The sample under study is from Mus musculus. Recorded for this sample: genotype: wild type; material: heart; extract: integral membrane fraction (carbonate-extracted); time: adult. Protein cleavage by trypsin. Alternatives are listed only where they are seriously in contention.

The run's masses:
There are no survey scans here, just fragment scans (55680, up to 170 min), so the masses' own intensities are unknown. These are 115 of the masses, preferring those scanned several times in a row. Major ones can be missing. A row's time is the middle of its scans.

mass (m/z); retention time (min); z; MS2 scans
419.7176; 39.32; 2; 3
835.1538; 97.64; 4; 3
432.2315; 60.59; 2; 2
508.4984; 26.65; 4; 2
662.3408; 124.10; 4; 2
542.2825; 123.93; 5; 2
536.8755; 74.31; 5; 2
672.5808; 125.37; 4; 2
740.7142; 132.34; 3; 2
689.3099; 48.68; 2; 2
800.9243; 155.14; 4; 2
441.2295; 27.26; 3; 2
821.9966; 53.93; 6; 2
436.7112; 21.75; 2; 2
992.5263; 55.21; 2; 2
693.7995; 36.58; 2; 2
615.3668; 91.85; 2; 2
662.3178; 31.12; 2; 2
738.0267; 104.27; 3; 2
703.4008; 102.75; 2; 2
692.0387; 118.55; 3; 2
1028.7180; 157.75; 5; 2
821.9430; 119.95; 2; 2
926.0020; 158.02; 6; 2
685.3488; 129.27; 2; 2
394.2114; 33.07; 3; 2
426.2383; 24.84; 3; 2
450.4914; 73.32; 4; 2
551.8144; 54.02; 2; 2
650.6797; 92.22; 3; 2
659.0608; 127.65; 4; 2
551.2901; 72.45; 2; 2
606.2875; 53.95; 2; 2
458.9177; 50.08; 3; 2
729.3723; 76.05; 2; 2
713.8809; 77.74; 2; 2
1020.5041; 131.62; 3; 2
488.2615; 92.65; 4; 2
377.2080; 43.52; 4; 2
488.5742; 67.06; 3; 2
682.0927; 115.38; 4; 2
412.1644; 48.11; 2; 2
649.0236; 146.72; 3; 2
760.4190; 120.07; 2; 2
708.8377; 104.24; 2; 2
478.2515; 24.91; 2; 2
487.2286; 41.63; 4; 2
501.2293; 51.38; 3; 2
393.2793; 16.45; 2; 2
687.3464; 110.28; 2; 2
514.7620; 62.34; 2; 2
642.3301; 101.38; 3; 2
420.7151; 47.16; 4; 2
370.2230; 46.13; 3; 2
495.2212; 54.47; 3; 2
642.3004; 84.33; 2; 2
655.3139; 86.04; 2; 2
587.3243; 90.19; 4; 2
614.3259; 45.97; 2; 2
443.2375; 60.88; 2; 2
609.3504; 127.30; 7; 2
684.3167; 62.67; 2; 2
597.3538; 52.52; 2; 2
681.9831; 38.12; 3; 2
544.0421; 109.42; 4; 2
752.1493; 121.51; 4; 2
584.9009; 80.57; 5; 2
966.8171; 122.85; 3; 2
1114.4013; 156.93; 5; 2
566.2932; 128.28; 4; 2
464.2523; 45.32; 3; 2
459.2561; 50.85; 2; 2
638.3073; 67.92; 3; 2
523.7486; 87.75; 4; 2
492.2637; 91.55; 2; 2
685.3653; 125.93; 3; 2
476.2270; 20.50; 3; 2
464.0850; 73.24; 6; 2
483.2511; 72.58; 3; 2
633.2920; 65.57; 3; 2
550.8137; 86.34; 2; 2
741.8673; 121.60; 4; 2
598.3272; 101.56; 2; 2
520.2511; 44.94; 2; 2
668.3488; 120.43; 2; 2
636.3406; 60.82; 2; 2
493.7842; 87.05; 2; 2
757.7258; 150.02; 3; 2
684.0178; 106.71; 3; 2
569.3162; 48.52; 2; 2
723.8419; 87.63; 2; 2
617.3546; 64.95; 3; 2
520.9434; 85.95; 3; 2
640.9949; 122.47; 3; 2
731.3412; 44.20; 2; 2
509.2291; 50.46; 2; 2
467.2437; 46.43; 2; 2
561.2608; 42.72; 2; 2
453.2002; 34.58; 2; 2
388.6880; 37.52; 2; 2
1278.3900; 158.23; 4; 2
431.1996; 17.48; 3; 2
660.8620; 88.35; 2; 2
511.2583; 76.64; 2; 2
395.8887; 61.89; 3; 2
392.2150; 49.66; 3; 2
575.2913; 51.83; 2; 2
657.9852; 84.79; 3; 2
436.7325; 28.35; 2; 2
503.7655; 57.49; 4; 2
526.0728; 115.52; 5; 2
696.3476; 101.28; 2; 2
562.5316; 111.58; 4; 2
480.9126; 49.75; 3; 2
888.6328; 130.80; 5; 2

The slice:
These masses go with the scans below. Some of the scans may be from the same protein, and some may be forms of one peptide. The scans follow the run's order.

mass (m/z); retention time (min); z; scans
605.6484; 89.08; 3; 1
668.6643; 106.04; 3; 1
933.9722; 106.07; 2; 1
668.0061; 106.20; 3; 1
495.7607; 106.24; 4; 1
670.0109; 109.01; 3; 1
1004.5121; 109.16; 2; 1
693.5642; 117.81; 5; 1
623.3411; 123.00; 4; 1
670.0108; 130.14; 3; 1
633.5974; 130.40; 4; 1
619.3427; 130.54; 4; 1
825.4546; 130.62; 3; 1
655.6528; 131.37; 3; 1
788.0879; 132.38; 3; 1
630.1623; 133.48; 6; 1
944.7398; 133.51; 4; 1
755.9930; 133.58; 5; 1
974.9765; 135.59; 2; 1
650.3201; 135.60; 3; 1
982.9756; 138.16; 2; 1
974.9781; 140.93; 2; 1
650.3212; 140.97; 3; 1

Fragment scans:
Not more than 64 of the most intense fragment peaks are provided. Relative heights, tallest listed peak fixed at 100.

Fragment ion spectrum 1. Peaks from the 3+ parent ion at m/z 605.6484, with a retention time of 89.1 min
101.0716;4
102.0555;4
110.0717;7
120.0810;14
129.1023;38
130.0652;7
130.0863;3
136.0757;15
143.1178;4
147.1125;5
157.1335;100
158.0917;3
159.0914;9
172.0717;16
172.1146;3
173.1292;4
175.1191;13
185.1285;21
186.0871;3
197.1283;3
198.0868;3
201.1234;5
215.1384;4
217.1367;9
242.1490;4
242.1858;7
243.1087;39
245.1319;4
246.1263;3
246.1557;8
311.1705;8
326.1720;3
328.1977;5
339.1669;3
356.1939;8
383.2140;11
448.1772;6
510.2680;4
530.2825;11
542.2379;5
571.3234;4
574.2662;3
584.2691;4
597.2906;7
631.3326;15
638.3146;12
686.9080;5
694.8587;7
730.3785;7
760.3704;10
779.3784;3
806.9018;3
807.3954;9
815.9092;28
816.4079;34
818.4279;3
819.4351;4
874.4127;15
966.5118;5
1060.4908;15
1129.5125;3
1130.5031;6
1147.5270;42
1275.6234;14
Sequence: AIGNALKSWNETFHAR, probability 0.99
Protein: ATP synthase peripheral stalk subunit d, mitochondrial (Atp5pd, Q9DCX2)
Peak annotations: immonium E 102.0555; immonium H 110.0717; immonium F 120.0810; a2 157.1335; y1-NH3 158.0917; immonium W 159.0914; internal GN 172.0717; y1 175.1191; b2 185.1285; internal NA 186.0871; b3 242.1490; internal LK 242.1858; internal GNA 243.1087; y2 246.1557; a4 328.1977; b4-NH3 339.1669; b4 356.1939; y3 383.2140; y4 530.2825; y9++ 574.2662; y5 631.3326; y10++ 638.3146; y11++ 694.8587; y12++ 730.3785; y6 760.3704; y14-H2O++ 806.9018; y14-NH3++ 807.3954; y14++ 815.9092; y14++ M+1 816.4079; y7 874.4127; y8 1060.4908; y9-H2O 1129.5125; y9-NH3 1130.5031; y9 1147.5270; y10 1275.6234

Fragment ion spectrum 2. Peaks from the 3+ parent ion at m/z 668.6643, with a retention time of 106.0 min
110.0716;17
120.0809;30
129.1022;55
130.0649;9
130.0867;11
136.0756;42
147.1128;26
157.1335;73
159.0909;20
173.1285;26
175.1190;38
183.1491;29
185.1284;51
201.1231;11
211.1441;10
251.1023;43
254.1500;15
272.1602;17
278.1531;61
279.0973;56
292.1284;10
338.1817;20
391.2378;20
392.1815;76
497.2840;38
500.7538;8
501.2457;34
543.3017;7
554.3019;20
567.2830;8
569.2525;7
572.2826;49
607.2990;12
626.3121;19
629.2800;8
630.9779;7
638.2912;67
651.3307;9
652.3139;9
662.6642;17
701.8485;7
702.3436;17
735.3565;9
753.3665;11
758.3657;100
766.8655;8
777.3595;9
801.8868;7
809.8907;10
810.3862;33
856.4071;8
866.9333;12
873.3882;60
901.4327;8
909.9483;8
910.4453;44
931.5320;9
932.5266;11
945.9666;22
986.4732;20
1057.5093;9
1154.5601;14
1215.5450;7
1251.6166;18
Sequence: LASLSEKPPAIDWAYYR + an aluminium ion in place of three protons (+23.958 Da) (site open), probability 0.90
Protein: ATP synthase peripheral stalk subunit d, mitochondrial (Atp5pd, Q9DCX2)
Peak annotations: immonium Y 136.0756; a2 157.1335; immonium W 159.0909; internal SL-CO 173.1285; y1 175.1190; b2 185.1284; internal SL 201.1231; b3-H2O 254.1500; b3 272.1602; y2 338.1817; b10-H2O++ 500.7538; y3 501.2457; y4 572.2826; y10++ 626.3121; precursor-H2O+++ 662.6642; b7-H2O 735.3565; b7 753.3665; y5 758.3657; y12++ 766.8655; y6 873.3882; y15-H2O++ 901.4327; y7 986.4732; y8 1057.5093; y9 1154.5601; y10 1251.6166

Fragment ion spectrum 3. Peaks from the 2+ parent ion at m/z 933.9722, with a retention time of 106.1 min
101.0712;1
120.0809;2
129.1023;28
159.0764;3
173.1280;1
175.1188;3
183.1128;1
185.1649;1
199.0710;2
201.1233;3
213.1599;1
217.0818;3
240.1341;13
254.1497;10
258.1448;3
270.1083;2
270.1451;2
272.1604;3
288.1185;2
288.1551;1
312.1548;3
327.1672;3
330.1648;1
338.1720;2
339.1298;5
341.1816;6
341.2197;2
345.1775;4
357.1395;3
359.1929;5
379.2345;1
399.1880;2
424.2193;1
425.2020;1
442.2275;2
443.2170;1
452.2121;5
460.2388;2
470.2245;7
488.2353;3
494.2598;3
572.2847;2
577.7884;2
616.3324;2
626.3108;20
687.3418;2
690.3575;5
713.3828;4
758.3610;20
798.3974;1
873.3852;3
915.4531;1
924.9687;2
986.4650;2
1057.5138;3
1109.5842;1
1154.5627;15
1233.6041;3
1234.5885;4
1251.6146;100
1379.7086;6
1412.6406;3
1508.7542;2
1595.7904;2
Relative to scan 2, the neutral mass is about 137.04 Da lighter. Shared peaks include that scan's y4, y5, y6, y7, y8, y9, y10 and y10++. Moved by the same mass: that scan's b7 to 616.3324 (b6 here).
Sequence: ASLSEKPPAIDWAYYR, probability 0.99
Protein: ATP synthase peripheral stalk subunit d, mitochondrial (Atp5pd, Q9DCX2)
Peak annotations: b2 159.0764; internal SL-CO 173.1280; y1 175.1188; internal SL-H2O 183.1128; internal SE-H2O 199.0710; internal SL 201.1233; internal SE 217.0818; internal EK-H2O 240.1341; b3-H2O 254.1497; internal EK 258.1448; internal SLS-H2O 270.1451; b3 272.1604; internal SLS 288.1551; internal LSE-H2O 312.1548; internal SEK-H2O 327.1672; internal LSE 330.1648; b4-H2O 341.1816; internal SEK 345.1775; b4 359.1929; internal PPAI 379.2345; internal SEKP 442.2275; a5 460.2388; b5-H2O 470.2245; b5 488.2353; internal PPAID 494.2598; y4 572.2847; y9++ 577.7884; b6 616.3324; y10++ 626.3108; y11++ 690.3575; b7 713.3828; y5 758.3610; y13++ 798.3974; y6 873.3852; precursor-H2O++ 924.9687; y7 986.4650; y8 1057.5138; b11 1109.5842; y9 1154.5627; y10-H2O 1233.6041; y10-NH3 1234.5885; y10 1251.6146; y11 1379.7086; y12 1508.7542; y13 1595.7904

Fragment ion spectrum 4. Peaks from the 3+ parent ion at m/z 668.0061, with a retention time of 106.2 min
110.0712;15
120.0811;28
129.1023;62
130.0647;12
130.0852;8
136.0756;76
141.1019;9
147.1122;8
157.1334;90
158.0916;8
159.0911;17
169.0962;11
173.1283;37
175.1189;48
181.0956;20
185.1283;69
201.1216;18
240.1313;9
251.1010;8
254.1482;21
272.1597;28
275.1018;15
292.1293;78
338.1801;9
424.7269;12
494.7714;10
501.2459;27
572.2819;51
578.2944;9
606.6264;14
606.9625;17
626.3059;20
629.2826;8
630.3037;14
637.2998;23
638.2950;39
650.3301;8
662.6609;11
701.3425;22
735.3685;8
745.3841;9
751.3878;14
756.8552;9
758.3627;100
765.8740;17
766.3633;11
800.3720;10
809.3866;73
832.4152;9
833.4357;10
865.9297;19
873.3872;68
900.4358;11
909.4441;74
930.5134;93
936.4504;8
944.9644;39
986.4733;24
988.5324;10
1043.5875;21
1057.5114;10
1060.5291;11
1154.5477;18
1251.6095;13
Against scan 2, the neutral mass is about 1.97 Da lighter. Recurring here: that scan's y3, y4, y5, y6, y7, y8, y10 and y10++. Shifted by that mass, divided by the ion's charge: scan 2's b7 to 751.3878, y12++ to 765.8740.
Sequence: LASLSEKPPAIDWAYYR + a sodium ion in place of a proton (+21.982 Da) (site open), probability 0.90
Protein: ATP synthase peripheral stalk subunit d, mitochondrial (Atp5pd, Q9DCX2)
Peak annotations: immonium Y 136.0756; internal PA-CO 141.1019; a2 157.1334; y1-NH3 158.0916; immonium W 159.0911; internal PA 169.0962; internal SL-CO 173.1283; y1 175.1189; b2 185.1283; internal SL 201.1216; b3-H2O 254.1482; b3 272.1597; y2 338.1801; b8++ 424.7269; y3 501.2459; y4 572.2819; y10++ 626.3059; b7 751.3878; y5 758.3627; y12++ 765.8740; y13-H2O++ 800.3720; y13++ 809.3866; y14++ 865.9297; y6 873.3872; y15-H2O++ 900.4358; y15++ 909.4441; y16-NH3++ 936.4504; y16++ 944.9644; y7 986.4733; y8 1057.5114; y10 1251.6095

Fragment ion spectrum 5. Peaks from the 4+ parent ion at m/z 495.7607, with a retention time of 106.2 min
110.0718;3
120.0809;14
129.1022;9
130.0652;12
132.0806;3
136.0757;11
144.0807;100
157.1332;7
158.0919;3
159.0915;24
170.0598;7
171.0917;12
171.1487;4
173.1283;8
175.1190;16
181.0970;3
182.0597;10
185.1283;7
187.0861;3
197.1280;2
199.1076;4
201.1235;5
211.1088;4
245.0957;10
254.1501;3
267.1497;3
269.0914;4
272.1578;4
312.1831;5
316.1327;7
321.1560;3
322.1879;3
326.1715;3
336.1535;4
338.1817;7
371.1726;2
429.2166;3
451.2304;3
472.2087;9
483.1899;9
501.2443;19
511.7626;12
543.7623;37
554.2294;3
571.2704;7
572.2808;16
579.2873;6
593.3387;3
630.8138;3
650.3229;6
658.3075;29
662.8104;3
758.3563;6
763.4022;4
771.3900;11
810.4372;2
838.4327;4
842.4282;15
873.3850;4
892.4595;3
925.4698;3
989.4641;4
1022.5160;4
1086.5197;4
Against scan 4, the neutral mass is about 21.98 Da lighter. The peaks in common include that scan's b2, b3, y1, y2, y3, y4, y5 and y6.
Sequence: LASLSEKPPAIDWAYYR, probability 0.99
Protein: ATP synthase peripheral stalk subunit d, mitochondrial (Atp5pd, Q9DCX2)
Peak annotations: immonium Y 136.0757; a2 157.1332; y1-NH3 158.0919; immonium W 159.0915; y1 175.1190; b2 185.1283; b3-H2O 254.1501; b3 272.1578; y2-NH3 321.1560; y2 338.1817; y5-NH3++ 371.1726; y3 501.2443; y4 572.2808; y5 758.3563; y6 873.3850

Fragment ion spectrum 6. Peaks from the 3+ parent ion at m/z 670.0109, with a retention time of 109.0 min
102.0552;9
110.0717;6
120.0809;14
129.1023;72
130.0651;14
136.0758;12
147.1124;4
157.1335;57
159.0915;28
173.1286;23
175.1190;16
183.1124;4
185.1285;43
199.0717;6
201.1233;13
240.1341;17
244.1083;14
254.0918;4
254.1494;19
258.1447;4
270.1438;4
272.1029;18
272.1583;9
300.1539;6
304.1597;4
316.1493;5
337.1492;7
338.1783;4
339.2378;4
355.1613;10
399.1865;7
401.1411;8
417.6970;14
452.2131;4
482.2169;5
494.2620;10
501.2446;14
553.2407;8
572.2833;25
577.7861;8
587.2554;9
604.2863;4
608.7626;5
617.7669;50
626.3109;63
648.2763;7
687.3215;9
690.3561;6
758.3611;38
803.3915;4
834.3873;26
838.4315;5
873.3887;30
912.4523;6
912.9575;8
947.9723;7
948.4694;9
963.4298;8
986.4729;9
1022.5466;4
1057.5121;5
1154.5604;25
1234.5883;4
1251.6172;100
Compared with scan 5, this peptide measures about 28.00 Da heavier. The peaks in common include that scan's b2, b3, y1, y2, y3, y4, y5 and y6.
Sequence: LASLS[+27.9949]EKPPAIDWAYYR, probability 0.80
Protein: ATP synthase peripheral stalk subunit d, mitochondrial (Atp5pd, Q9DCX2), if the peptide is right
Peak annotations: immonium E 102.0552; immonium Y 136.0758; a2 157.1335; immonium W 159.0915; internal SL-CO 173.1286; y1 175.1190; internal SL-H2O 183.1124; b2 185.1285; internal SL 201.1233; internal EK-H2O 240.1341; b3-H2O 254.1494; internal EK 258.1447; b3 272.1583; internal AID 300.1539; internal SLS[+27.9949] 316.1493; y2 338.1783; internal PPAID 494.2620; y3 501.2446; y4 572.2833; y9++ 577.7861; y10++ 626.3109; y11++ 690.3561; y5 758.3611; y13-H2O++ 803.3915; y6 873.3887; y15++ 912.4523; y15++ M+1 912.9575; y16++ 947.9723; y16++ M+1 948.4694; y7 986.4729; b10 1022.5466; y8 1057.5121; y9 1154.5604; y10-NH3 1234.5883; y10 1251.6172

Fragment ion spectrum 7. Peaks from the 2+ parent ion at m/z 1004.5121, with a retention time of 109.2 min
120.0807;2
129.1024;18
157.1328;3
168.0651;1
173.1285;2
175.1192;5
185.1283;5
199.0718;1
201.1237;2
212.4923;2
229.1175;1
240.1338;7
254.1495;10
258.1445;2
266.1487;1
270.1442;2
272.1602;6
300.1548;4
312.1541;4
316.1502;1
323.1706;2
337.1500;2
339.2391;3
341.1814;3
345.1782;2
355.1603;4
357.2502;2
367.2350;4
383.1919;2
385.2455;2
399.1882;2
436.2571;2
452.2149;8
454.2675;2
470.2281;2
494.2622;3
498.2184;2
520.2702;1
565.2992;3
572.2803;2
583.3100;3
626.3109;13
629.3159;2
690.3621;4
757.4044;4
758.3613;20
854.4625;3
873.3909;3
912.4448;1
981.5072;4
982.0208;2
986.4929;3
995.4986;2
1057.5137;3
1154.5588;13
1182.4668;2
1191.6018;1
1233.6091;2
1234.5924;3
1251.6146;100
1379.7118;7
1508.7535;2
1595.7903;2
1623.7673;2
Against scan 5, the neutral mass is about 28.00 Da heavier. The peaks in common include scan 5's b2, b3, y1, y4, y5 and y6.
Sequence: LASLS[+27.9949]EKPPAIDWAYYR, probability 0.90
Protein: ATP synthase peripheral stalk subunit d, mitochondrial (Atp5pd, Q9DCX2)
Peak annotations: a2 157.1328; internal SL-CO 173.1285; y1 175.1192; b2 185.1283; internal SL 201.1237; internal LS[+27.9949] 229.1175; internal EK-H2O 240.1338; b3-H2O 254.1495; internal EK 258.1445; internal PPA 266.1487; b3 272.1602; internal AID 300.1548; internal SLS[+27.9949] 316.1502; a4 357.2502; b4-H2O 367.2350; b4 385.2455; internal PPAID 494.2622; y4 572.2803; y10++ 626.3109; b6 629.3159; y11++ 690.3621; b7 757.4044; y5 758.3613; b8 854.4625; y6 873.3909; y15++ 912.4448; precursor-H2O++ 995.4986; y8 1057.5137; y9 1154.5588; y10-H2O 1233.6091; y10-NH3 1234.5924; y10 1251.6146; y11 1379.7118; y12 1508.7535; y13 1623.7673

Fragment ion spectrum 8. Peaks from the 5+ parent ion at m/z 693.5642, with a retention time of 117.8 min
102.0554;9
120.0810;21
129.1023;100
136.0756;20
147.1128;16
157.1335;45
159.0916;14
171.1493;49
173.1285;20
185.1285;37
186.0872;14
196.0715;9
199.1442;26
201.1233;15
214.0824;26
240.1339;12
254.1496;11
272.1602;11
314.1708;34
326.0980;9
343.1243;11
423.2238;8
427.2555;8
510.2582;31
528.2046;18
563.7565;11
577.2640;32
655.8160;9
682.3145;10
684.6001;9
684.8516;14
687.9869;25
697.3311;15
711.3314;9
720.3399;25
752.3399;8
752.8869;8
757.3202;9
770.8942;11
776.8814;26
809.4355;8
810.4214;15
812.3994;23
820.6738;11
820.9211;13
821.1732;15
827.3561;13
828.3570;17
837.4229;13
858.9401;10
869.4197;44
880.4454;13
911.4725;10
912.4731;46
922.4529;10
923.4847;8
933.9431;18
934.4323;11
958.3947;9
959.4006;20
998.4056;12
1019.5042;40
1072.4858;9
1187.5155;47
Sequence: LASLSEKPPAIDWAYYRANVAKPGLVDDFEK, probability 0.90
Protein: ATP synthase peripheral stalk subunit d, mitochondrial (Atp5pd, Q9DCX2)
Peak annotations: immonium E 102.0554; immonium F 120.0810; y1-H2O 129.1023; immonium Y 136.0756; y1 147.1128; a2 157.1335; immonium W 159.0916; b2 185.1285; b3-H2O 254.1496; b3 272.1602; y3 423.2238; y9++ 510.2582; y6 752.3399; b8-NH3 809.4355; y16++ 911.4725; y24+++ 912.4731; y8 922.4529; y9 1019.5042

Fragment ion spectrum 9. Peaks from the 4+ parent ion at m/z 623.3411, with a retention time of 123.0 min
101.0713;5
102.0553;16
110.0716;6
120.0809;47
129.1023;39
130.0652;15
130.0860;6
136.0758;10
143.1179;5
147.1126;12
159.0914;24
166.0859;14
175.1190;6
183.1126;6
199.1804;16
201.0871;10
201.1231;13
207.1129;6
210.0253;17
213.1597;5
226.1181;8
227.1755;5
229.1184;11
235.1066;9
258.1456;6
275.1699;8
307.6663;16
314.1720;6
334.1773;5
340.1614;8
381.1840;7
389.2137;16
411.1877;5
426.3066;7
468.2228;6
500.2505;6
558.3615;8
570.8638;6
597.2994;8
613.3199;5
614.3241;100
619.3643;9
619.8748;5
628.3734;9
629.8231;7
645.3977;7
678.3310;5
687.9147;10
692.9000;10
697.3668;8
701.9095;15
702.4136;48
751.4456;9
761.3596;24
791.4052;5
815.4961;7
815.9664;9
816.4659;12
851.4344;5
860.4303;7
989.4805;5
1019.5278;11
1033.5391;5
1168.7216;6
Sequence: KLALKTIDWVSFVEVM[+15.9949]PQNQK, probability 0.99
Protein: ATP synthase peripheral stalk subunit d, mitochondrial (Atp5pd, Q9DCX2)
Peak annotations: immonium Q 101.0713; immonium E 102.0553; immonium F 120.0809; y1-H2O 129.1023; y1-NH3 130.0860; y1 147.1126; immonium W 159.0914; internal ID-CO 201.1231; internal SF-CO 207.1129; internal PQ 226.1181; internal ID 229.1184; internal SF 235.1066; y2-NH3 258.1456; y2 275.1699; y5++ 307.6663; internal VSF 334.1773; internal PQN 340.1614; y6++ 381.1840; y3 389.2137; b4 426.3066; internal PQNQ 468.2228; y4-NH3 500.2505; y5-NH3 597.2994; y5 614.3241; b11-H2O++ 619.3643; b11++ 628.3734; b12-H2O++ 692.9000; y6-CH4SO 697.3668; b12++ 701.9095; b13++ 751.4456; y6 761.3596; b14++ 815.9664; b14++ M+1 816.4659; y7 860.4303; y8 989.4805

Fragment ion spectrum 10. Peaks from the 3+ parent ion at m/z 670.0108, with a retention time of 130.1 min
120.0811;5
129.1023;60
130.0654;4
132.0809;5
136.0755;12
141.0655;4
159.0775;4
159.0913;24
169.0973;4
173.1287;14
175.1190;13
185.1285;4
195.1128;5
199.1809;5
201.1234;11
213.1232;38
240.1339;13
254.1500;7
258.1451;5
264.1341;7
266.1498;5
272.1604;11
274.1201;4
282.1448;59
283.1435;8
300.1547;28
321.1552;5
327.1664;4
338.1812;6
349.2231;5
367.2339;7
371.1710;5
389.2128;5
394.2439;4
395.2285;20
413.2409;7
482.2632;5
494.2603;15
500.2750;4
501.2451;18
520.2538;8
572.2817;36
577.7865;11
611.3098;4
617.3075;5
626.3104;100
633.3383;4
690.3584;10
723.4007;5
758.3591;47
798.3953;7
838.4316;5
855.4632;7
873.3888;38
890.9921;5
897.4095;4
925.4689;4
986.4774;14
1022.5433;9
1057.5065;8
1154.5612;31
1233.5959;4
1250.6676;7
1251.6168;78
The same neutral mass as scan 7, in a different charge state, but 21 min later. A modification may sit on another residue here, which would move the fragments between the two sites. The peaks in common include scan 7's y4, y5, y6, y8, y9, y10, y10++ and y11++.
Sequence: [+27.9949]-LASLSEKPPAIDWAYYR, probability 0.85
Protein: ATP synthase peripheral stalk subunit d, mitochondrial (Atp5pd, Q9DCX2)
Peak annotations: immonium Y 136.0755; internal AS-H2O 141.0655; internal AS 159.0775; immonium W 159.0913; internal PA 169.0973; internal SL-CO 173.1287; y1 175.1190; a2 185.1285; b2-H2O 195.1128; internal SL 201.1234; b2 213.1232; internal EK-H2O 240.1339; internal EK 258.1451; internal PPA 266.1498; a3 272.1604; b3-H2O 282.1448; b3 300.1547; y2-NH3 321.1552; y2 338.1812; y5-NH3++ 371.1710; internal KPPA 394.2439; b4-H2O 395.2285; b4 413.2409; b5-H2O 482.2632; internal PPAID 494.2603; b5 500.2750; y3 501.2451; y8-H2O++ 520.2538; y4 572.2817; y9++ 577.7865; b6-H2O 611.3098; y10-H2O++ 617.3075; y10++ 626.3104; y11++ 690.3584; y5 758.3591; y13++ 798.3953; y6 873.3888; y16-NH3++ 925.4689; y7 986.4774; b10 1022.5433; y8 1057.5065; y9 1154.5612; y10-H2O 1233.5959; b12 1250.6676; y10 1251.6168

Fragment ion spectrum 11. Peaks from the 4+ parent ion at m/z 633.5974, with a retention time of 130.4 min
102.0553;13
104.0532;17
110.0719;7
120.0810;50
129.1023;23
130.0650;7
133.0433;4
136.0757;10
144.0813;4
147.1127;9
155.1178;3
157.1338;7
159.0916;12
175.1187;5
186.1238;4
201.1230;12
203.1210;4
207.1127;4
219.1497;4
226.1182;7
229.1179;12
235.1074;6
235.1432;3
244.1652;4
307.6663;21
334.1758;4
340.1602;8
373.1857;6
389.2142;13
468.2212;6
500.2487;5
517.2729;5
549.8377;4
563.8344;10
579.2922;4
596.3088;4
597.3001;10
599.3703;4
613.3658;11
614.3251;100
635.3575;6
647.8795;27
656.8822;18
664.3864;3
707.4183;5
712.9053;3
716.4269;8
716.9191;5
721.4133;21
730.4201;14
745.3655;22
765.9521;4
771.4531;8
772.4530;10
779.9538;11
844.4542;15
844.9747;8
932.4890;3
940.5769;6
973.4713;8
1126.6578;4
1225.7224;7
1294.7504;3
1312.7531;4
Relative to scan 9, the neutral mass is about 41.03 Da heavier. The peaks in common include that scan's y1, y3, y5 and y5++.
Sequence: K[+57.0215]LALKTIDWVSFVEVMPQNQK, probability 0.55; else KLALK[+57.0215]TIDWVSFVEVMPQNQK, probability 0.25; else [+57.0215]-KLALKTIDWVSFVEVMPQNQK, probability 0.05
The doubt is over which residue is modified.
Protein: ATP synthase peripheral stalk subunit d, mitochondrial (Atp5pd, Q9DCX2)
Peak annotations under the best match: immonium E 102.0553; immonium M 104.0532; immonium F 120.0810; y1-H2O 129.1023; y1 147.1127; immonium W 159.0916; internal ID-CO 201.1230; internal SF-CO 207.1127; internal PQ 226.1182; internal ID 229.1179; internal SF 235.1074; y5++ 307.6663; internal VSF 334.1758; internal PQN 340.1602; y6++ 373.1857; y3 389.2142; internal PQNQ 468.2212; y4-NH3 500.2487; y4 517.2729; b9++ 563.8344; y5-NH3 597.3001; b10++ 613.3658; y5 614.3251; b11-H2O++ 647.8795; b11++ 656.8822; b12-H2O++ 721.4133; b12++ 730.4201; y6 745.3655; b13++ 779.9538; b8 940.5769; y8 973.4713; b9 1126.6578; b10 1225.7224; b11-H2O 1294.7504; b11 1312.7531

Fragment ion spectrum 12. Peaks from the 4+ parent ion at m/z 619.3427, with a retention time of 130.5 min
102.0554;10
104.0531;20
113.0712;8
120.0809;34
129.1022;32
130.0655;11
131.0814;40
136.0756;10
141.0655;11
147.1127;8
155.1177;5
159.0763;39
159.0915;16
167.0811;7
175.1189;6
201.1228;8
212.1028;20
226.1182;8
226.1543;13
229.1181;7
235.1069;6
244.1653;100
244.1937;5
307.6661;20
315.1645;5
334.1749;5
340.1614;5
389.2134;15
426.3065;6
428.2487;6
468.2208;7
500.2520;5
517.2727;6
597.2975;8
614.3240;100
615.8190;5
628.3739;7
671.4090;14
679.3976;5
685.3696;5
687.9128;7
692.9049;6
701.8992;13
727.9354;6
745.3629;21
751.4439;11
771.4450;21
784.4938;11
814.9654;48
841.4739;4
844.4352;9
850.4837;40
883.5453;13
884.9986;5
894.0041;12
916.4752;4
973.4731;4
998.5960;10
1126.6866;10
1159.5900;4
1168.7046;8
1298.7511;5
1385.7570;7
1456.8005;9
Against scan 9, the neutral mass is about 15.99 Da lighter. The peaks in common include that scan's b4, b11++, b12++, b13++, y1, y3, y5 and y5++. Shifted by that mass: scan 9's y6 to 745.3629, y7 to 844.4352, y8 to 973.4731.
Sequence: KLALKTIDWVSFVEVMPQNQK, probability 0.99
Protein: ATP synthase peripheral stalk subunit d, mitochondrial (Atp5pd, Q9DCX2)
Peak annotations: immonium E 102.0554; immonium M 104.0531; immonium F 120.0809; y1-H2O 129.1022; y1 147.1127; immonium W 159.0915; y5++ 307.6661; internal VSF 334.1749; internal PQN 340.1614; y3 389.2134; b4 426.3065; internal PQNQ 468.2208; y4-NH3 500.2520; y4 517.2727; y5-NH3 597.2975; y5 614.3240; b11++ 628.3739; b12-H2O++ 692.9049; b12++ 701.8992; y6 745.3629; b13++ 751.4439; y7 844.4352; y8 973.4731; b10 1168.7046

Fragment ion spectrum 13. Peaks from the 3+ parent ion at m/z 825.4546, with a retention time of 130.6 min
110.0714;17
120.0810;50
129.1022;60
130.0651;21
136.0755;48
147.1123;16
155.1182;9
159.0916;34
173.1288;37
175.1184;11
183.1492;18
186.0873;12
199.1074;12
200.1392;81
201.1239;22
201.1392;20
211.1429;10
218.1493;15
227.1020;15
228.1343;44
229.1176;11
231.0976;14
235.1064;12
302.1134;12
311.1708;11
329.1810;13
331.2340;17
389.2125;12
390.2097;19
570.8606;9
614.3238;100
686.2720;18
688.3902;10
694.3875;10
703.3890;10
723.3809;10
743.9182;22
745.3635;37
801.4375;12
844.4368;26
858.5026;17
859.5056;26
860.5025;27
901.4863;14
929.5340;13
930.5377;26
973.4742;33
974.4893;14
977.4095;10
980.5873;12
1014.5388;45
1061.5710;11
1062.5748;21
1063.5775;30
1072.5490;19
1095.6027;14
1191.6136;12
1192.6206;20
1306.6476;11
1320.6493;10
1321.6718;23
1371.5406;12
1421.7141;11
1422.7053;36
The same neutral mass as scan 12, in a different charge state and at about the same time. Recurring here: scan 12's y1, y3, y5, y6, y7 and y8.
Sequence: KLALKTIDWVSFVEVMPQNQK, probability 0.90
Protein: ATP synthase peripheral stalk subunit d, mitochondrial (Atp5pd, Q9DCX2)
Peak annotations: immonium F 120.0810; y1-H2O 129.1022; y1 147.1123; immonium W 159.0916; y3 389.2125; y5 614.3238; y6 745.3635; y7 844.4368; y8 973.4742; y9 1072.5490; y11 1306.6476

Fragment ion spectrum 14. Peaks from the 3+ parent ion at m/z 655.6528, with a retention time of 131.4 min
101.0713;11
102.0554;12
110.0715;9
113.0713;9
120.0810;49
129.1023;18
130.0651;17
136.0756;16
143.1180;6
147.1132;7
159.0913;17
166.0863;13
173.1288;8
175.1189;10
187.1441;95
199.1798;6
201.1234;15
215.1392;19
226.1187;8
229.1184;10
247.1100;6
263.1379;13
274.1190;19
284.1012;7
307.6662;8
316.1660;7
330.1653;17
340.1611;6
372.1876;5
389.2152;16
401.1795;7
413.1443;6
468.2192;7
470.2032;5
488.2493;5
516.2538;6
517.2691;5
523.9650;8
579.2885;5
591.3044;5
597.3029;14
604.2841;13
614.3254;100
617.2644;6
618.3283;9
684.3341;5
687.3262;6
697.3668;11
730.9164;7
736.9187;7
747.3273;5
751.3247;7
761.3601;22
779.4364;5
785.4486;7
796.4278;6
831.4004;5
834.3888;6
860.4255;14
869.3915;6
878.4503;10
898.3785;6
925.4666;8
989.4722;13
Sequence: TIDWVS[+27.9949]FVEVM[+15.9949]PQNQK, probability 0.35
Protein: ATP synthase peripheral stalk subunit d, mitochondrial (Atp5pd, Q9DCX2), if the peptide is right
Peak annotations: immonium Q 101.0713; immonium E 102.0554; immonium F 120.0810; y1-H2O 129.1023; y1 147.1132; immonium W 159.0913; a2 187.1441; internal ID-CO 201.1234; b2 215.1392; internal PQ 226.1187; internal ID 229.1184; internal VM[+15.9949] 247.1100; y5++ 307.6662; b3 330.1653; internal PQN 340.1611; y3-NH3 372.1876; y3 389.2152; internal DWV 401.1795; internal PQNQ 468.2192; y4 517.2691; b5-H2O 597.3029; y5 614.3254; y6-CH4SO 697.3668; y6 761.3601; y7-CH4SO 796.4278; y7 860.4255; y8 989.4722

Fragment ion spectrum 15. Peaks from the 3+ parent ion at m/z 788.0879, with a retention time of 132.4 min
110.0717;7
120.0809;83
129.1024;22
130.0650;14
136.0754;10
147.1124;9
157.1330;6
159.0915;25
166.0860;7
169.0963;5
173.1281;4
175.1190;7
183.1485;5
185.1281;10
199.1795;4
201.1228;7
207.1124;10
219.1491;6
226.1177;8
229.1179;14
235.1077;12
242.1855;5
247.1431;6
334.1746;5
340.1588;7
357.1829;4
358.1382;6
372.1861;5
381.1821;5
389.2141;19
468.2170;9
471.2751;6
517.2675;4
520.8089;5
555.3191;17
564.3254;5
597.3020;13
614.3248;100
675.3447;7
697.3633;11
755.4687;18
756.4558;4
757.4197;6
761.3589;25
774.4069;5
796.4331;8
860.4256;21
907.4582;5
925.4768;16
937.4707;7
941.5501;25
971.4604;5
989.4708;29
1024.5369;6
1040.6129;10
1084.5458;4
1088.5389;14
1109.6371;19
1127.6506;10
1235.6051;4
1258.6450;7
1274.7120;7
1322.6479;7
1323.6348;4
Compared with scan 9, the neutral mass is about 128.09 Da lighter. Recurring here: scan 9's y1, y3, y5, y6, y6++, y7 and y8. Shifted by that mass, divided by the ion's charge: scan 9's b11++ to 564.3254 (b10++ here).
Sequence: LALKTIDWVSFVEVM[+15.9949]PQNQK, probability 0.99
Protein: ATP synthase peripheral stalk subunit d, mitochondrial (Atp5pd, Q9DCX2)
Peak annotations: immonium F 120.0809; y1-H2O 129.1024; y1 147.1124; a2 157.1330; immonium W 159.0915; b2 185.1281; internal ID-CO 201.1228; internal SF-CO 207.1124; internal FV-CO 219.1491; internal PQ 226.1177; internal ID 229.1179; internal SF 235.1077; internal LK 242.1855; internal FV 247.1431; internal VSF 334.1746; internal PQN 340.1588; y3-NH3 372.1861; y6++ 381.1821; y3 389.2141; internal PQNQ 468.2170; b8++ 471.2751; y4 517.2675; b9++ 520.8089; b10-H2O++ 555.3191; b10++ 564.3254; y5-NH3 597.3020; y5 614.3248; y6-CH4SO 697.3633; b7 755.4687; y6 761.3589; y7-CH4SO 796.4331; y7 860.4256; y8-CH4SO 925.4768; b8 941.5501; y8-H2O 971.4604; y8 989.4708; y9-CH4SO 1024.5369; b9 1040.6129; y9 1088.5389; b10-H2O 1109.6371; b10 1127.6506; y10 1235.6051; y11-CH4SO 1258.6450; b11 1274.7120; y11 1322.6479

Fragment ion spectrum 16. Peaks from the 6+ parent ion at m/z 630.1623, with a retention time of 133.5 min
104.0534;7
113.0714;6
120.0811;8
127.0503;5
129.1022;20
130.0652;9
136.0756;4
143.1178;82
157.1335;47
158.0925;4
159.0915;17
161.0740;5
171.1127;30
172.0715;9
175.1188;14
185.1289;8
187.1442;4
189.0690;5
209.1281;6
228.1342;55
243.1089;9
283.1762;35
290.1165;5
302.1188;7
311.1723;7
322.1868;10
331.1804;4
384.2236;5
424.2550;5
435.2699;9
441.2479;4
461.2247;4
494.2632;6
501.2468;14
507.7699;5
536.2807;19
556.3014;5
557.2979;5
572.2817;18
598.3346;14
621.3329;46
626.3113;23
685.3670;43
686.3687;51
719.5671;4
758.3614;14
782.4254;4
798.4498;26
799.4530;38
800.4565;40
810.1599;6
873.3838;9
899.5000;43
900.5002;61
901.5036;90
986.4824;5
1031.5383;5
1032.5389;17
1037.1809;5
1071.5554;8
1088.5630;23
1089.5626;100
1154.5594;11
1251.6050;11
Relative to scan 5, the neutral mass is about 1795.92 Da heavier. Shared peaks include scan 5's y1, y3, y4, y5 and y6.
Sequence: AIGNALKSWNETFHARLASLSEKPPAIDWAYYR, probability 0.90
Protein: ATP synthase peripheral stalk subunit d, mitochondrial (Atp5pd, Q9DCX2)
Peak annotations: immonium F 120.0811; immonium Y 136.0756; a2 157.1335; y1-NH3 158.0925; immonium W 159.0915; y1 175.1188; b2 185.1289; y3 501.2468; y4 572.2817; y10++ 626.3113; y5 758.3614; y6 873.3838; y7 986.4824; y9 1154.5594; y10 1251.6050
Likely co-fragmented peptide: GLGMTLSYLFR (2+), giving b2 171.1127; b3 228.1342; y2 322.1868; y3 435.2699; y4 598.3346; y5 685.3670; y6 798.4498; y7 899.5000

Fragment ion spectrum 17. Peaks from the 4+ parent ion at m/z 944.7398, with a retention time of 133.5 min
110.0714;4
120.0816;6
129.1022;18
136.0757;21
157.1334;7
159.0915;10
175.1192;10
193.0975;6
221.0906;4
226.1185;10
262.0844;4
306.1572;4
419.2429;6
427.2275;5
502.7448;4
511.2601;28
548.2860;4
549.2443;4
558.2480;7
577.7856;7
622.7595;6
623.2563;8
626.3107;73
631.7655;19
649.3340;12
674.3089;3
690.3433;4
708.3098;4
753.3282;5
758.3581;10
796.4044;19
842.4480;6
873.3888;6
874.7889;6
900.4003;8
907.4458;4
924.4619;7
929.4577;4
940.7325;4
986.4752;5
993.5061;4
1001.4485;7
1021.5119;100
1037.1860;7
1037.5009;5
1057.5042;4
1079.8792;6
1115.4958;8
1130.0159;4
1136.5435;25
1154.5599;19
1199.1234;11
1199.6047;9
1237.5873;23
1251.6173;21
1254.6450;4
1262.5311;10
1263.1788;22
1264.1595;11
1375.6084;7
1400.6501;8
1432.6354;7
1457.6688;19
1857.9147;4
Same neutral mass as scan 16, at another charge and at about the same time. Recurring here: that scan's y1, y5, y6, y7, y9, y10 and y10++.
Sequence: AIGNALKSWNETFHARLASLSEKPPAIDWAYYR, probability 0.90
Protein: ATP synthase peripheral stalk subunit d, mitochondrial (Atp5pd, Q9DCX2)
Peak annotations: immonium H 110.0714; immonium F 120.0816; immonium Y 136.0757; a2 157.1334; immonium W 159.0915; y1 175.1192; b5 427.2275; y9++ 577.7856; y10++ 626.3107; y5 758.3581; b23+++ 842.4480; y6 873.3888; b24+++ 874.7889; y7 986.4752; y8 1057.5042; y9-H2O 1136.5435; y9 1154.5599; b22++ 1199.1234; y10 1251.6173; b23-NH3++ 1254.6450; b23++ 1263.1788
Likely co-fragmented peptide: LDWSHNFTNM[+15.9949]LGYTDPQFTELMR (3+), giving y2 306.1572; y3 419.2429; y4 548.2860; y5 649.3340; b6 753.3282; y6 796.4044; b7 900.4003; y7 924.4619; b8 1001.4485; y8 1021.5119; b9 1115.4958; y10 1237.5873; b10 1262.5311; b11 1375.6084; y11 1400.6501; b12 1432.6354; y12 1457.6688

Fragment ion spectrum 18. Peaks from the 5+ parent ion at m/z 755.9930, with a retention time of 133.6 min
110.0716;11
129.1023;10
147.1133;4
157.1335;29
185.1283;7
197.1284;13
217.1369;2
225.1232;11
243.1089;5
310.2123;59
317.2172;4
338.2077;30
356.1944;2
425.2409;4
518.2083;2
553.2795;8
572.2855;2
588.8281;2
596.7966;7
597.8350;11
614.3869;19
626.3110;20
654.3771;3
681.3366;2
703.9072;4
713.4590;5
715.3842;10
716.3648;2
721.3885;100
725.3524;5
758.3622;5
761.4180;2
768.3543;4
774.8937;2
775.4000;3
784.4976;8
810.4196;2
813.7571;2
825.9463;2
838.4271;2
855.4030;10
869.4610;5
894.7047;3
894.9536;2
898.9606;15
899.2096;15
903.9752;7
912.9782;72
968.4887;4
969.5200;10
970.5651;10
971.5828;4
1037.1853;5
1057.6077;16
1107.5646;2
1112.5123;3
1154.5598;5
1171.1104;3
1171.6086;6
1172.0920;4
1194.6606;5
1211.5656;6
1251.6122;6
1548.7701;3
Same neutral mass as scan 17, in a different charge state and at about the same time. Recurring here: scan 17's y5, y9, y10 and y10++.
Sequence: AIGNALKSWNETFHARLASLSEKPPAIDWAYYR, probability 0.60
Protein: ATP synthase peripheral stalk subunit d, mitochondrial (Atp5pd, Q9DCX2), if the peptide is right
Peak annotations: immonium H 110.0716; a2 157.1335; b2 185.1283; b4 356.1944; y4 572.2855; y10++ 626.3110; y5 758.3622; b16++ 898.9606; y9 1154.5598; y10 1251.6122

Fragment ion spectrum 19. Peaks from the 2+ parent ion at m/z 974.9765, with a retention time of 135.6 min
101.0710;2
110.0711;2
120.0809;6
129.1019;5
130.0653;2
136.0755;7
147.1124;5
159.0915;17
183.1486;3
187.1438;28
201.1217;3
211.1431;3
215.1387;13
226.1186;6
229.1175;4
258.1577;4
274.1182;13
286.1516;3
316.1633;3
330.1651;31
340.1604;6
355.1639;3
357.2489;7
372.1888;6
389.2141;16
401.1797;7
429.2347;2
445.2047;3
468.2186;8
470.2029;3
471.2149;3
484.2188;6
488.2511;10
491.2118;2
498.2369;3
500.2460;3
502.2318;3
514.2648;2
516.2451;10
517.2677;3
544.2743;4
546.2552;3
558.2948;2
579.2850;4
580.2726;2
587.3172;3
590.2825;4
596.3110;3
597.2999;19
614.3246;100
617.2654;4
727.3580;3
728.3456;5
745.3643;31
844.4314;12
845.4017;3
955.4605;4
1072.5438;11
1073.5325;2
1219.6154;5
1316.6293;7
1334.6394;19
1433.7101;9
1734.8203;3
Compared with scan 12, this peptide measures about 525.40 Da lighter. Shared peaks include that scan's y1, y3, y4, y5, y6 and y7.
Sequence: TIDWVS[+27.9949]FVEVMPQNQK, probability 0.90
Protein: ATP synthase peripheral stalk subunit d, mitochondrial (Atp5pd, Q9DCX2)
Peak annotations: immonium Q 101.0710; immonium F 120.0809; y1-H2O 129.1019; y1 147.1124; immonium W 159.0915; a2 187.1438; internal ID-CO 201.1217; b2 215.1387; internal PQ 226.1186; internal ID 229.1175; b3 330.1651; internal PQN 340.1604; y3-NH3 372.1888; y3 389.2141; internal DWV 401.1797; internal PQNQ 468.2186; a4 488.2511; internal S[+27.9949]FVE 491.2118; b4-H2O 498.2369; y4-NH3 500.2460; internal IDWV 514.2648; b4 516.2451; y4 517.2677; b5-H2O 597.2999; y5 614.3246; y6-NH3 728.3456; y6 745.3643; y7 844.4314; y8-H2O 955.4605; y9 1072.5438; y10 1219.6154; y11-H2O 1316.6293; y11 1334.6394; y12 1433.7101; y14 1734.8203

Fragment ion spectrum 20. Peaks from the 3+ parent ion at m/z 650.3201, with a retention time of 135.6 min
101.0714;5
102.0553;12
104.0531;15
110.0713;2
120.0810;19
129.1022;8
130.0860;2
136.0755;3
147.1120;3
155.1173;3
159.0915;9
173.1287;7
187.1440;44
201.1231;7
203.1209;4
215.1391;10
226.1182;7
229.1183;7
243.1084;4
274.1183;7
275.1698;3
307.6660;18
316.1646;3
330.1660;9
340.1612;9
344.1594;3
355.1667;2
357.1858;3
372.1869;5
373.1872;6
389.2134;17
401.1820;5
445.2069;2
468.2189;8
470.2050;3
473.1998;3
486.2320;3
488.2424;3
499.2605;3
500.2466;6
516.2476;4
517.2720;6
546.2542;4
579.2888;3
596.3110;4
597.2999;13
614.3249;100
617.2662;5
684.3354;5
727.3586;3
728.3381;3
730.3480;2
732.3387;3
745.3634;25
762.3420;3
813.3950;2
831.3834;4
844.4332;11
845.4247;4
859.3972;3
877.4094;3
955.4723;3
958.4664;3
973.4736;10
The same neutral mass as scan 19, at another charge and at about the same time. Recurring here: scan 19's b3, b4, y1, y3, y4, y5, y6 and y7.
Sequence: TIDWVS[+27.9949]FVEVMPQNQK, probability 0.80
Protein: ATP synthase peripheral stalk subunit d, mitochondrial (Atp5pd, Q9DCX2), if the peptide is right
Peak annotations: immonium Q 101.0714; immonium E 102.0553; immonium M 104.0531; immonium F 120.0810; y1-H2O 129.1022; y1-NH3 130.0860; y1 147.1120; immonium W 159.0915; a2 187.1440; internal ID-CO 201.1231; b2 215.1391; internal PQ 226.1182; internal ID 229.1183; internal QN 243.1084; y2 275.1698; y5++ 307.6660; b3 330.1660; internal PQN 340.1612; y3-NH3 372.1869; y6++ 373.1872; y3 389.2134; internal DWV 401.1820; internal PQNQ 468.2189; y4-H2O 499.2605; y4-NH3 500.2466; b4 516.2476; y4 517.2720; b5-H2O 597.2999; y5 614.3249; y6-NH3 728.3381; b6 730.3480; y6 745.3634; y7 844.4332; b7-H2O 859.3972; b7 877.4094; y8-H2O 955.4723; b8-H2O 958.4664; y8 973.4736

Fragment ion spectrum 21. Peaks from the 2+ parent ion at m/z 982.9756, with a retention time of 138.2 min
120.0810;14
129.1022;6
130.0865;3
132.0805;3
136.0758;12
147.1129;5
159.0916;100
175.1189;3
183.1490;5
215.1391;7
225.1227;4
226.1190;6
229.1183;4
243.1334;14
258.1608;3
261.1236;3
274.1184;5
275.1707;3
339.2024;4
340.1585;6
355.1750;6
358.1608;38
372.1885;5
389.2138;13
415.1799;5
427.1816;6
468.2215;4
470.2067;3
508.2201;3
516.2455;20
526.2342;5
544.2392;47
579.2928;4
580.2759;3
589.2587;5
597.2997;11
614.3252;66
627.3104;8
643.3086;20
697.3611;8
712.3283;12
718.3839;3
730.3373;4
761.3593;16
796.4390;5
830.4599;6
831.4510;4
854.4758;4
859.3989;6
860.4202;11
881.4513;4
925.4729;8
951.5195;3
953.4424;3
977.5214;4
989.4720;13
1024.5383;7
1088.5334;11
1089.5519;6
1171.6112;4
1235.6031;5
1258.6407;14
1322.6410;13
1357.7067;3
Compared with scan 19, this peptide measures about 16.00 Da heavier. Shared peaks include scan 19's y1, y3 and y5. Moved by the same mass: that scan's y6 to 761.3593, y7 to 860.4202, y9 to 1088.5334, y10 to 1235.6031.
Sequence: [+27.9949]-TIDWVSFVEVM[+15.9949]PQNQK, probability 0.85
Protein: ATP synthase peripheral stalk subunit d, mitochondrial (Atp5pd, Q9DCX2)
Peak annotations: immonium F 120.0810; y1-H2O 129.1022; y1-NH3 130.0865; y1 147.1129; immonium W 159.0916; a2 215.1391; b2-H2O 225.1227; internal PQ 226.1190; internal ID 229.1183; b2 243.1334; y2 275.1707; internal PQN 340.1585; b3 358.1608; y3-NH3 372.1885; y3 389.2138; internal PQNQ 468.2215; a4 516.2455; b4-H2O 526.2342; b4 544.2392; y5-NH3 597.2997; y5 614.3252; b5 643.3086; y6-CH4SO 697.3611; b6-H2O 712.3283; b6 730.3373; y6 761.3593; b7-H2O 859.3989; y7 860.4202; y8-CH4SO 925.4729; y8 989.4720; y9-CH4SO 1024.5383; y9 1088.5334; y10-CH4SO 1171.6112; y10 1235.6031; y11-CH4SO 1258.6407; y11 1322.6410; y12-CH4SO 1357.7067

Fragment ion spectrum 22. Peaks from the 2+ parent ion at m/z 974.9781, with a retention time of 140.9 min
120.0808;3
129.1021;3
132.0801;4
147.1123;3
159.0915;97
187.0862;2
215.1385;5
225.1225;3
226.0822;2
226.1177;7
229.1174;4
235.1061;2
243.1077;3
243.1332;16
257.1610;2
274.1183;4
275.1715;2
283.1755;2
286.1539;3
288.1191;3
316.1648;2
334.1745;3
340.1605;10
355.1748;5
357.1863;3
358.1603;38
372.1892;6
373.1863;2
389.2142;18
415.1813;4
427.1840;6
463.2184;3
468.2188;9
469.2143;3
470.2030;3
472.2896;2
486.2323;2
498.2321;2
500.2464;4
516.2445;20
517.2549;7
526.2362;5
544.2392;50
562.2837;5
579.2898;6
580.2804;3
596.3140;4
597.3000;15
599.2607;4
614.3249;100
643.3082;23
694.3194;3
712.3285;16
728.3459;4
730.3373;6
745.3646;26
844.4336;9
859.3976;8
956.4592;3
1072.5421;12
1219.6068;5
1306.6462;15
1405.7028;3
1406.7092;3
Same precursor as scan 19, but 5 min later. A modification may sit on another residue here, which would move the fragments between the two sites. Shared peaks include that scan's y1, y3, y5, y6, y7, y9 and y10.
Sequence: [+27.9949]-TIDWVSFVEVMPQNQK, probability 0.85
Protein: ATP synthase peripheral stalk subunit d, mitochondrial (Atp5pd, Q9DCX2)
Peak annotations: immonium F 120.0808; y1-H2O 129.1021; y1 147.1123; immonium W 159.0915; a2 215.1385; b2-H2O 225.1225; internal PQ 226.1177; internal ID 229.1174; internal SF 235.1061; internal QN 243.1077; b2 243.1332; y2-H2O 257.1610; y2 275.1715; internal WV 286.1539; internal VSF-H2O 316.1648; internal VSF 334.1745; internal PQN 340.1605; internal WVS-H2O 355.1748; b3 358.1603; y3-NH3 372.1892; internal WVS 373.1863; y3 389.2142; internal SFVE 463.2184; internal PQNQ 468.2188; y4-NH3 500.2464; a4 516.2445; b4 544.2392; y5-NH3 597.3000; y5 614.3249; b5 643.3082; b6-H2O 712.3285; b6 730.3373; y6 745.3646; y7 844.4336; b7-H2O 859.3976; y9 1072.5421; y10 1219.6068; y11 1306.6462; y12 1405.7028; y12 M+1 1406.7092

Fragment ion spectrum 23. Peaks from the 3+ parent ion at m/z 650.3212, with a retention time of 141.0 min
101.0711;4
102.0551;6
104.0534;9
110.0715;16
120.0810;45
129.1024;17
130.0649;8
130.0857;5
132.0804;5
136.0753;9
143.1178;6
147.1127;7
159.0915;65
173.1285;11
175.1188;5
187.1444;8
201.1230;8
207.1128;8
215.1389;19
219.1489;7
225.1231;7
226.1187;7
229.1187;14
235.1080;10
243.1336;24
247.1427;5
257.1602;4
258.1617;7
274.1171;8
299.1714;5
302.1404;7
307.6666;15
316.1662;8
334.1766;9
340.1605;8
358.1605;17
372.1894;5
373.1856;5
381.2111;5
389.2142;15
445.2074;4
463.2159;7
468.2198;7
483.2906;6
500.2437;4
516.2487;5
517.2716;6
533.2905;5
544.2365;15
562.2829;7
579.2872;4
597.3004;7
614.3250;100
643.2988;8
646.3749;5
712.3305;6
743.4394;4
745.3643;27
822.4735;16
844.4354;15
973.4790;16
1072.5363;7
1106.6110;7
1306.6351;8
Same neutral mass as scan 22, in a different charge state and at about the same time. Shared peaks include scan 22's b4, y1, y3, y5, y6, y7, y9 and y11.
Sequence: [+27.9949]-TIDWVSFVEVMPQNQK, probability 0.65; else T[+27.9949]IDWVSFVEVMPQNQK, probability 0.20
The doubt is over which residue is modified.
Protein: ATP synthase peripheral stalk subunit d, mitochondrial (Atp5pd, Q9DCX2)
Peak annotations under the best match: immonium Q 101.0711; a1 102.0551; immonium M 104.0534; immonium F 120.0810; y1-H2O 129.1024; y1-NH3 130.0857; y1 147.1127; immonium W 159.0915; internal ID-CO 201.1230; internal SF-CO 207.1128; a2 215.1389; internal FV-CO 219.1489; b2-H2O 225.1231; internal PQ 226.1187; internal ID 229.1187; internal SF 235.1080; b2 243.1336; internal FV 247.1427; y2-H2O 257.1602; y5++ 307.6666; internal VSF-H2O 316.1662; internal VSF 334.1766; internal PQN 340.1605; b3 358.1605; y3-NH3 372.1894; y6++ 373.1856; y3 389.2142; internal SFVE 463.2159; internal PQNQ 468.2198; y4-NH3 500.2437; y4 517.2716; b4 544.2365; y5-NH3 597.3004; y5 614.3250; b6-H2O 712.3305; y6 745.3643; y7 844.4354; y8 973.4790; y9 1072.5363; y11 1306.6351

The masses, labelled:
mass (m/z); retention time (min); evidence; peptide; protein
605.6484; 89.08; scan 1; AIGNALKSWNETFHAR; Atp5pd
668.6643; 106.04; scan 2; LASLSEKPPAIDWAYYR plus an aluminium ion in place of three protons (+23.958 Da), site not determined; Atp5pd
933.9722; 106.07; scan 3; ASLSEKPPAIDWAYYR; Atp5pd
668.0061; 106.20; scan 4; LASLSEKPPAIDWAYYR plus a sodium ion in place of a proton (+21.982 Da), site not determined; Atp5pd
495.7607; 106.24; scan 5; LASLSEKPPAIDWAYYR; Atp5pd
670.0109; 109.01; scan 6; LASLS[+27.9949]EKPPAIDWAYYR (uncertain); Atp5pd, if the peptide is right
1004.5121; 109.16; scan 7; LASLS[+27.9949]EKPPAIDWAYYR; Atp5pd
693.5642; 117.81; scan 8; LASLSEKPPAIDWAYYRANVAKPGLVDDFEK; Atp5pd
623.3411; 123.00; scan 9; KLALKTIDWVSFVEVM[+15.9949]PQNQK; Atp5pd
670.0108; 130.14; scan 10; [+27.9949]-LASLSEKPPAIDWAYYR; Atp5pd
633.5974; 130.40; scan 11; K[+57.0215]LALKTIDWVSFVEVMPQNQK (site uncertain); Atp5pd
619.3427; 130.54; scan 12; KLALKTIDWVSFVEVMPQNQK; Atp5pd
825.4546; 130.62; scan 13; KLALKTIDWVSFVEVMPQNQK; Atp5pd
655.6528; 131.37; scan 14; TIDWVS[+27.9949]FVEVM[+15.9949]PQNQK (only a guess); Atp5pd, if the peptide is right
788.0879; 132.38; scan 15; LALKTIDWVSFVEVM[+15.9949]PQNQK; Atp5pd
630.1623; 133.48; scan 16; AIGNALKSWNETFHARLASLSEKPPAIDWAYYR; Atp5pd
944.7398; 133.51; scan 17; AIGNALKSWNETFHARLASLSEKPPAIDWAYYR; Atp5pd
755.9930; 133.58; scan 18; AIGNALKSWNETFHARLASLSEKPPAIDWAYYR (uncertain); Atp5pd, if the peptide is right
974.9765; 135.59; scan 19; TIDWVS[+27.9949]FVEVMPQNQK; Atp5pd
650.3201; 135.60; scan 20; TIDWVS[+27.9949]FVEVMPQNQK (uncertain); Atp5pd, if the peptide is right
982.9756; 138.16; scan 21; [+27.9949]-TIDWVSFVEVM[+15.9949]PQNQK; Atp5pd
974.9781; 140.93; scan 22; [+27.9949]-TIDWVSFVEVMPQNQK; Atp5pd
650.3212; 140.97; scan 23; [+27.9949]-TIDWVSFVEVMPQNQK (site uncertain); Atp5pd

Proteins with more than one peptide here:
- Scans 1, 2, 3, 4, 5, 7, 8, 9, 10, 11, 12, 13, 15, 16, 17, 19, 21, 22 and 23: 8 peptides of ATP synthase peripheral stalk subunit d, mitochondrial (Atp5pd, Q9DCX2). These scans cover residues 5-72 of its 161 residues. Scans 6, 14, 18 and 20 may belong here too.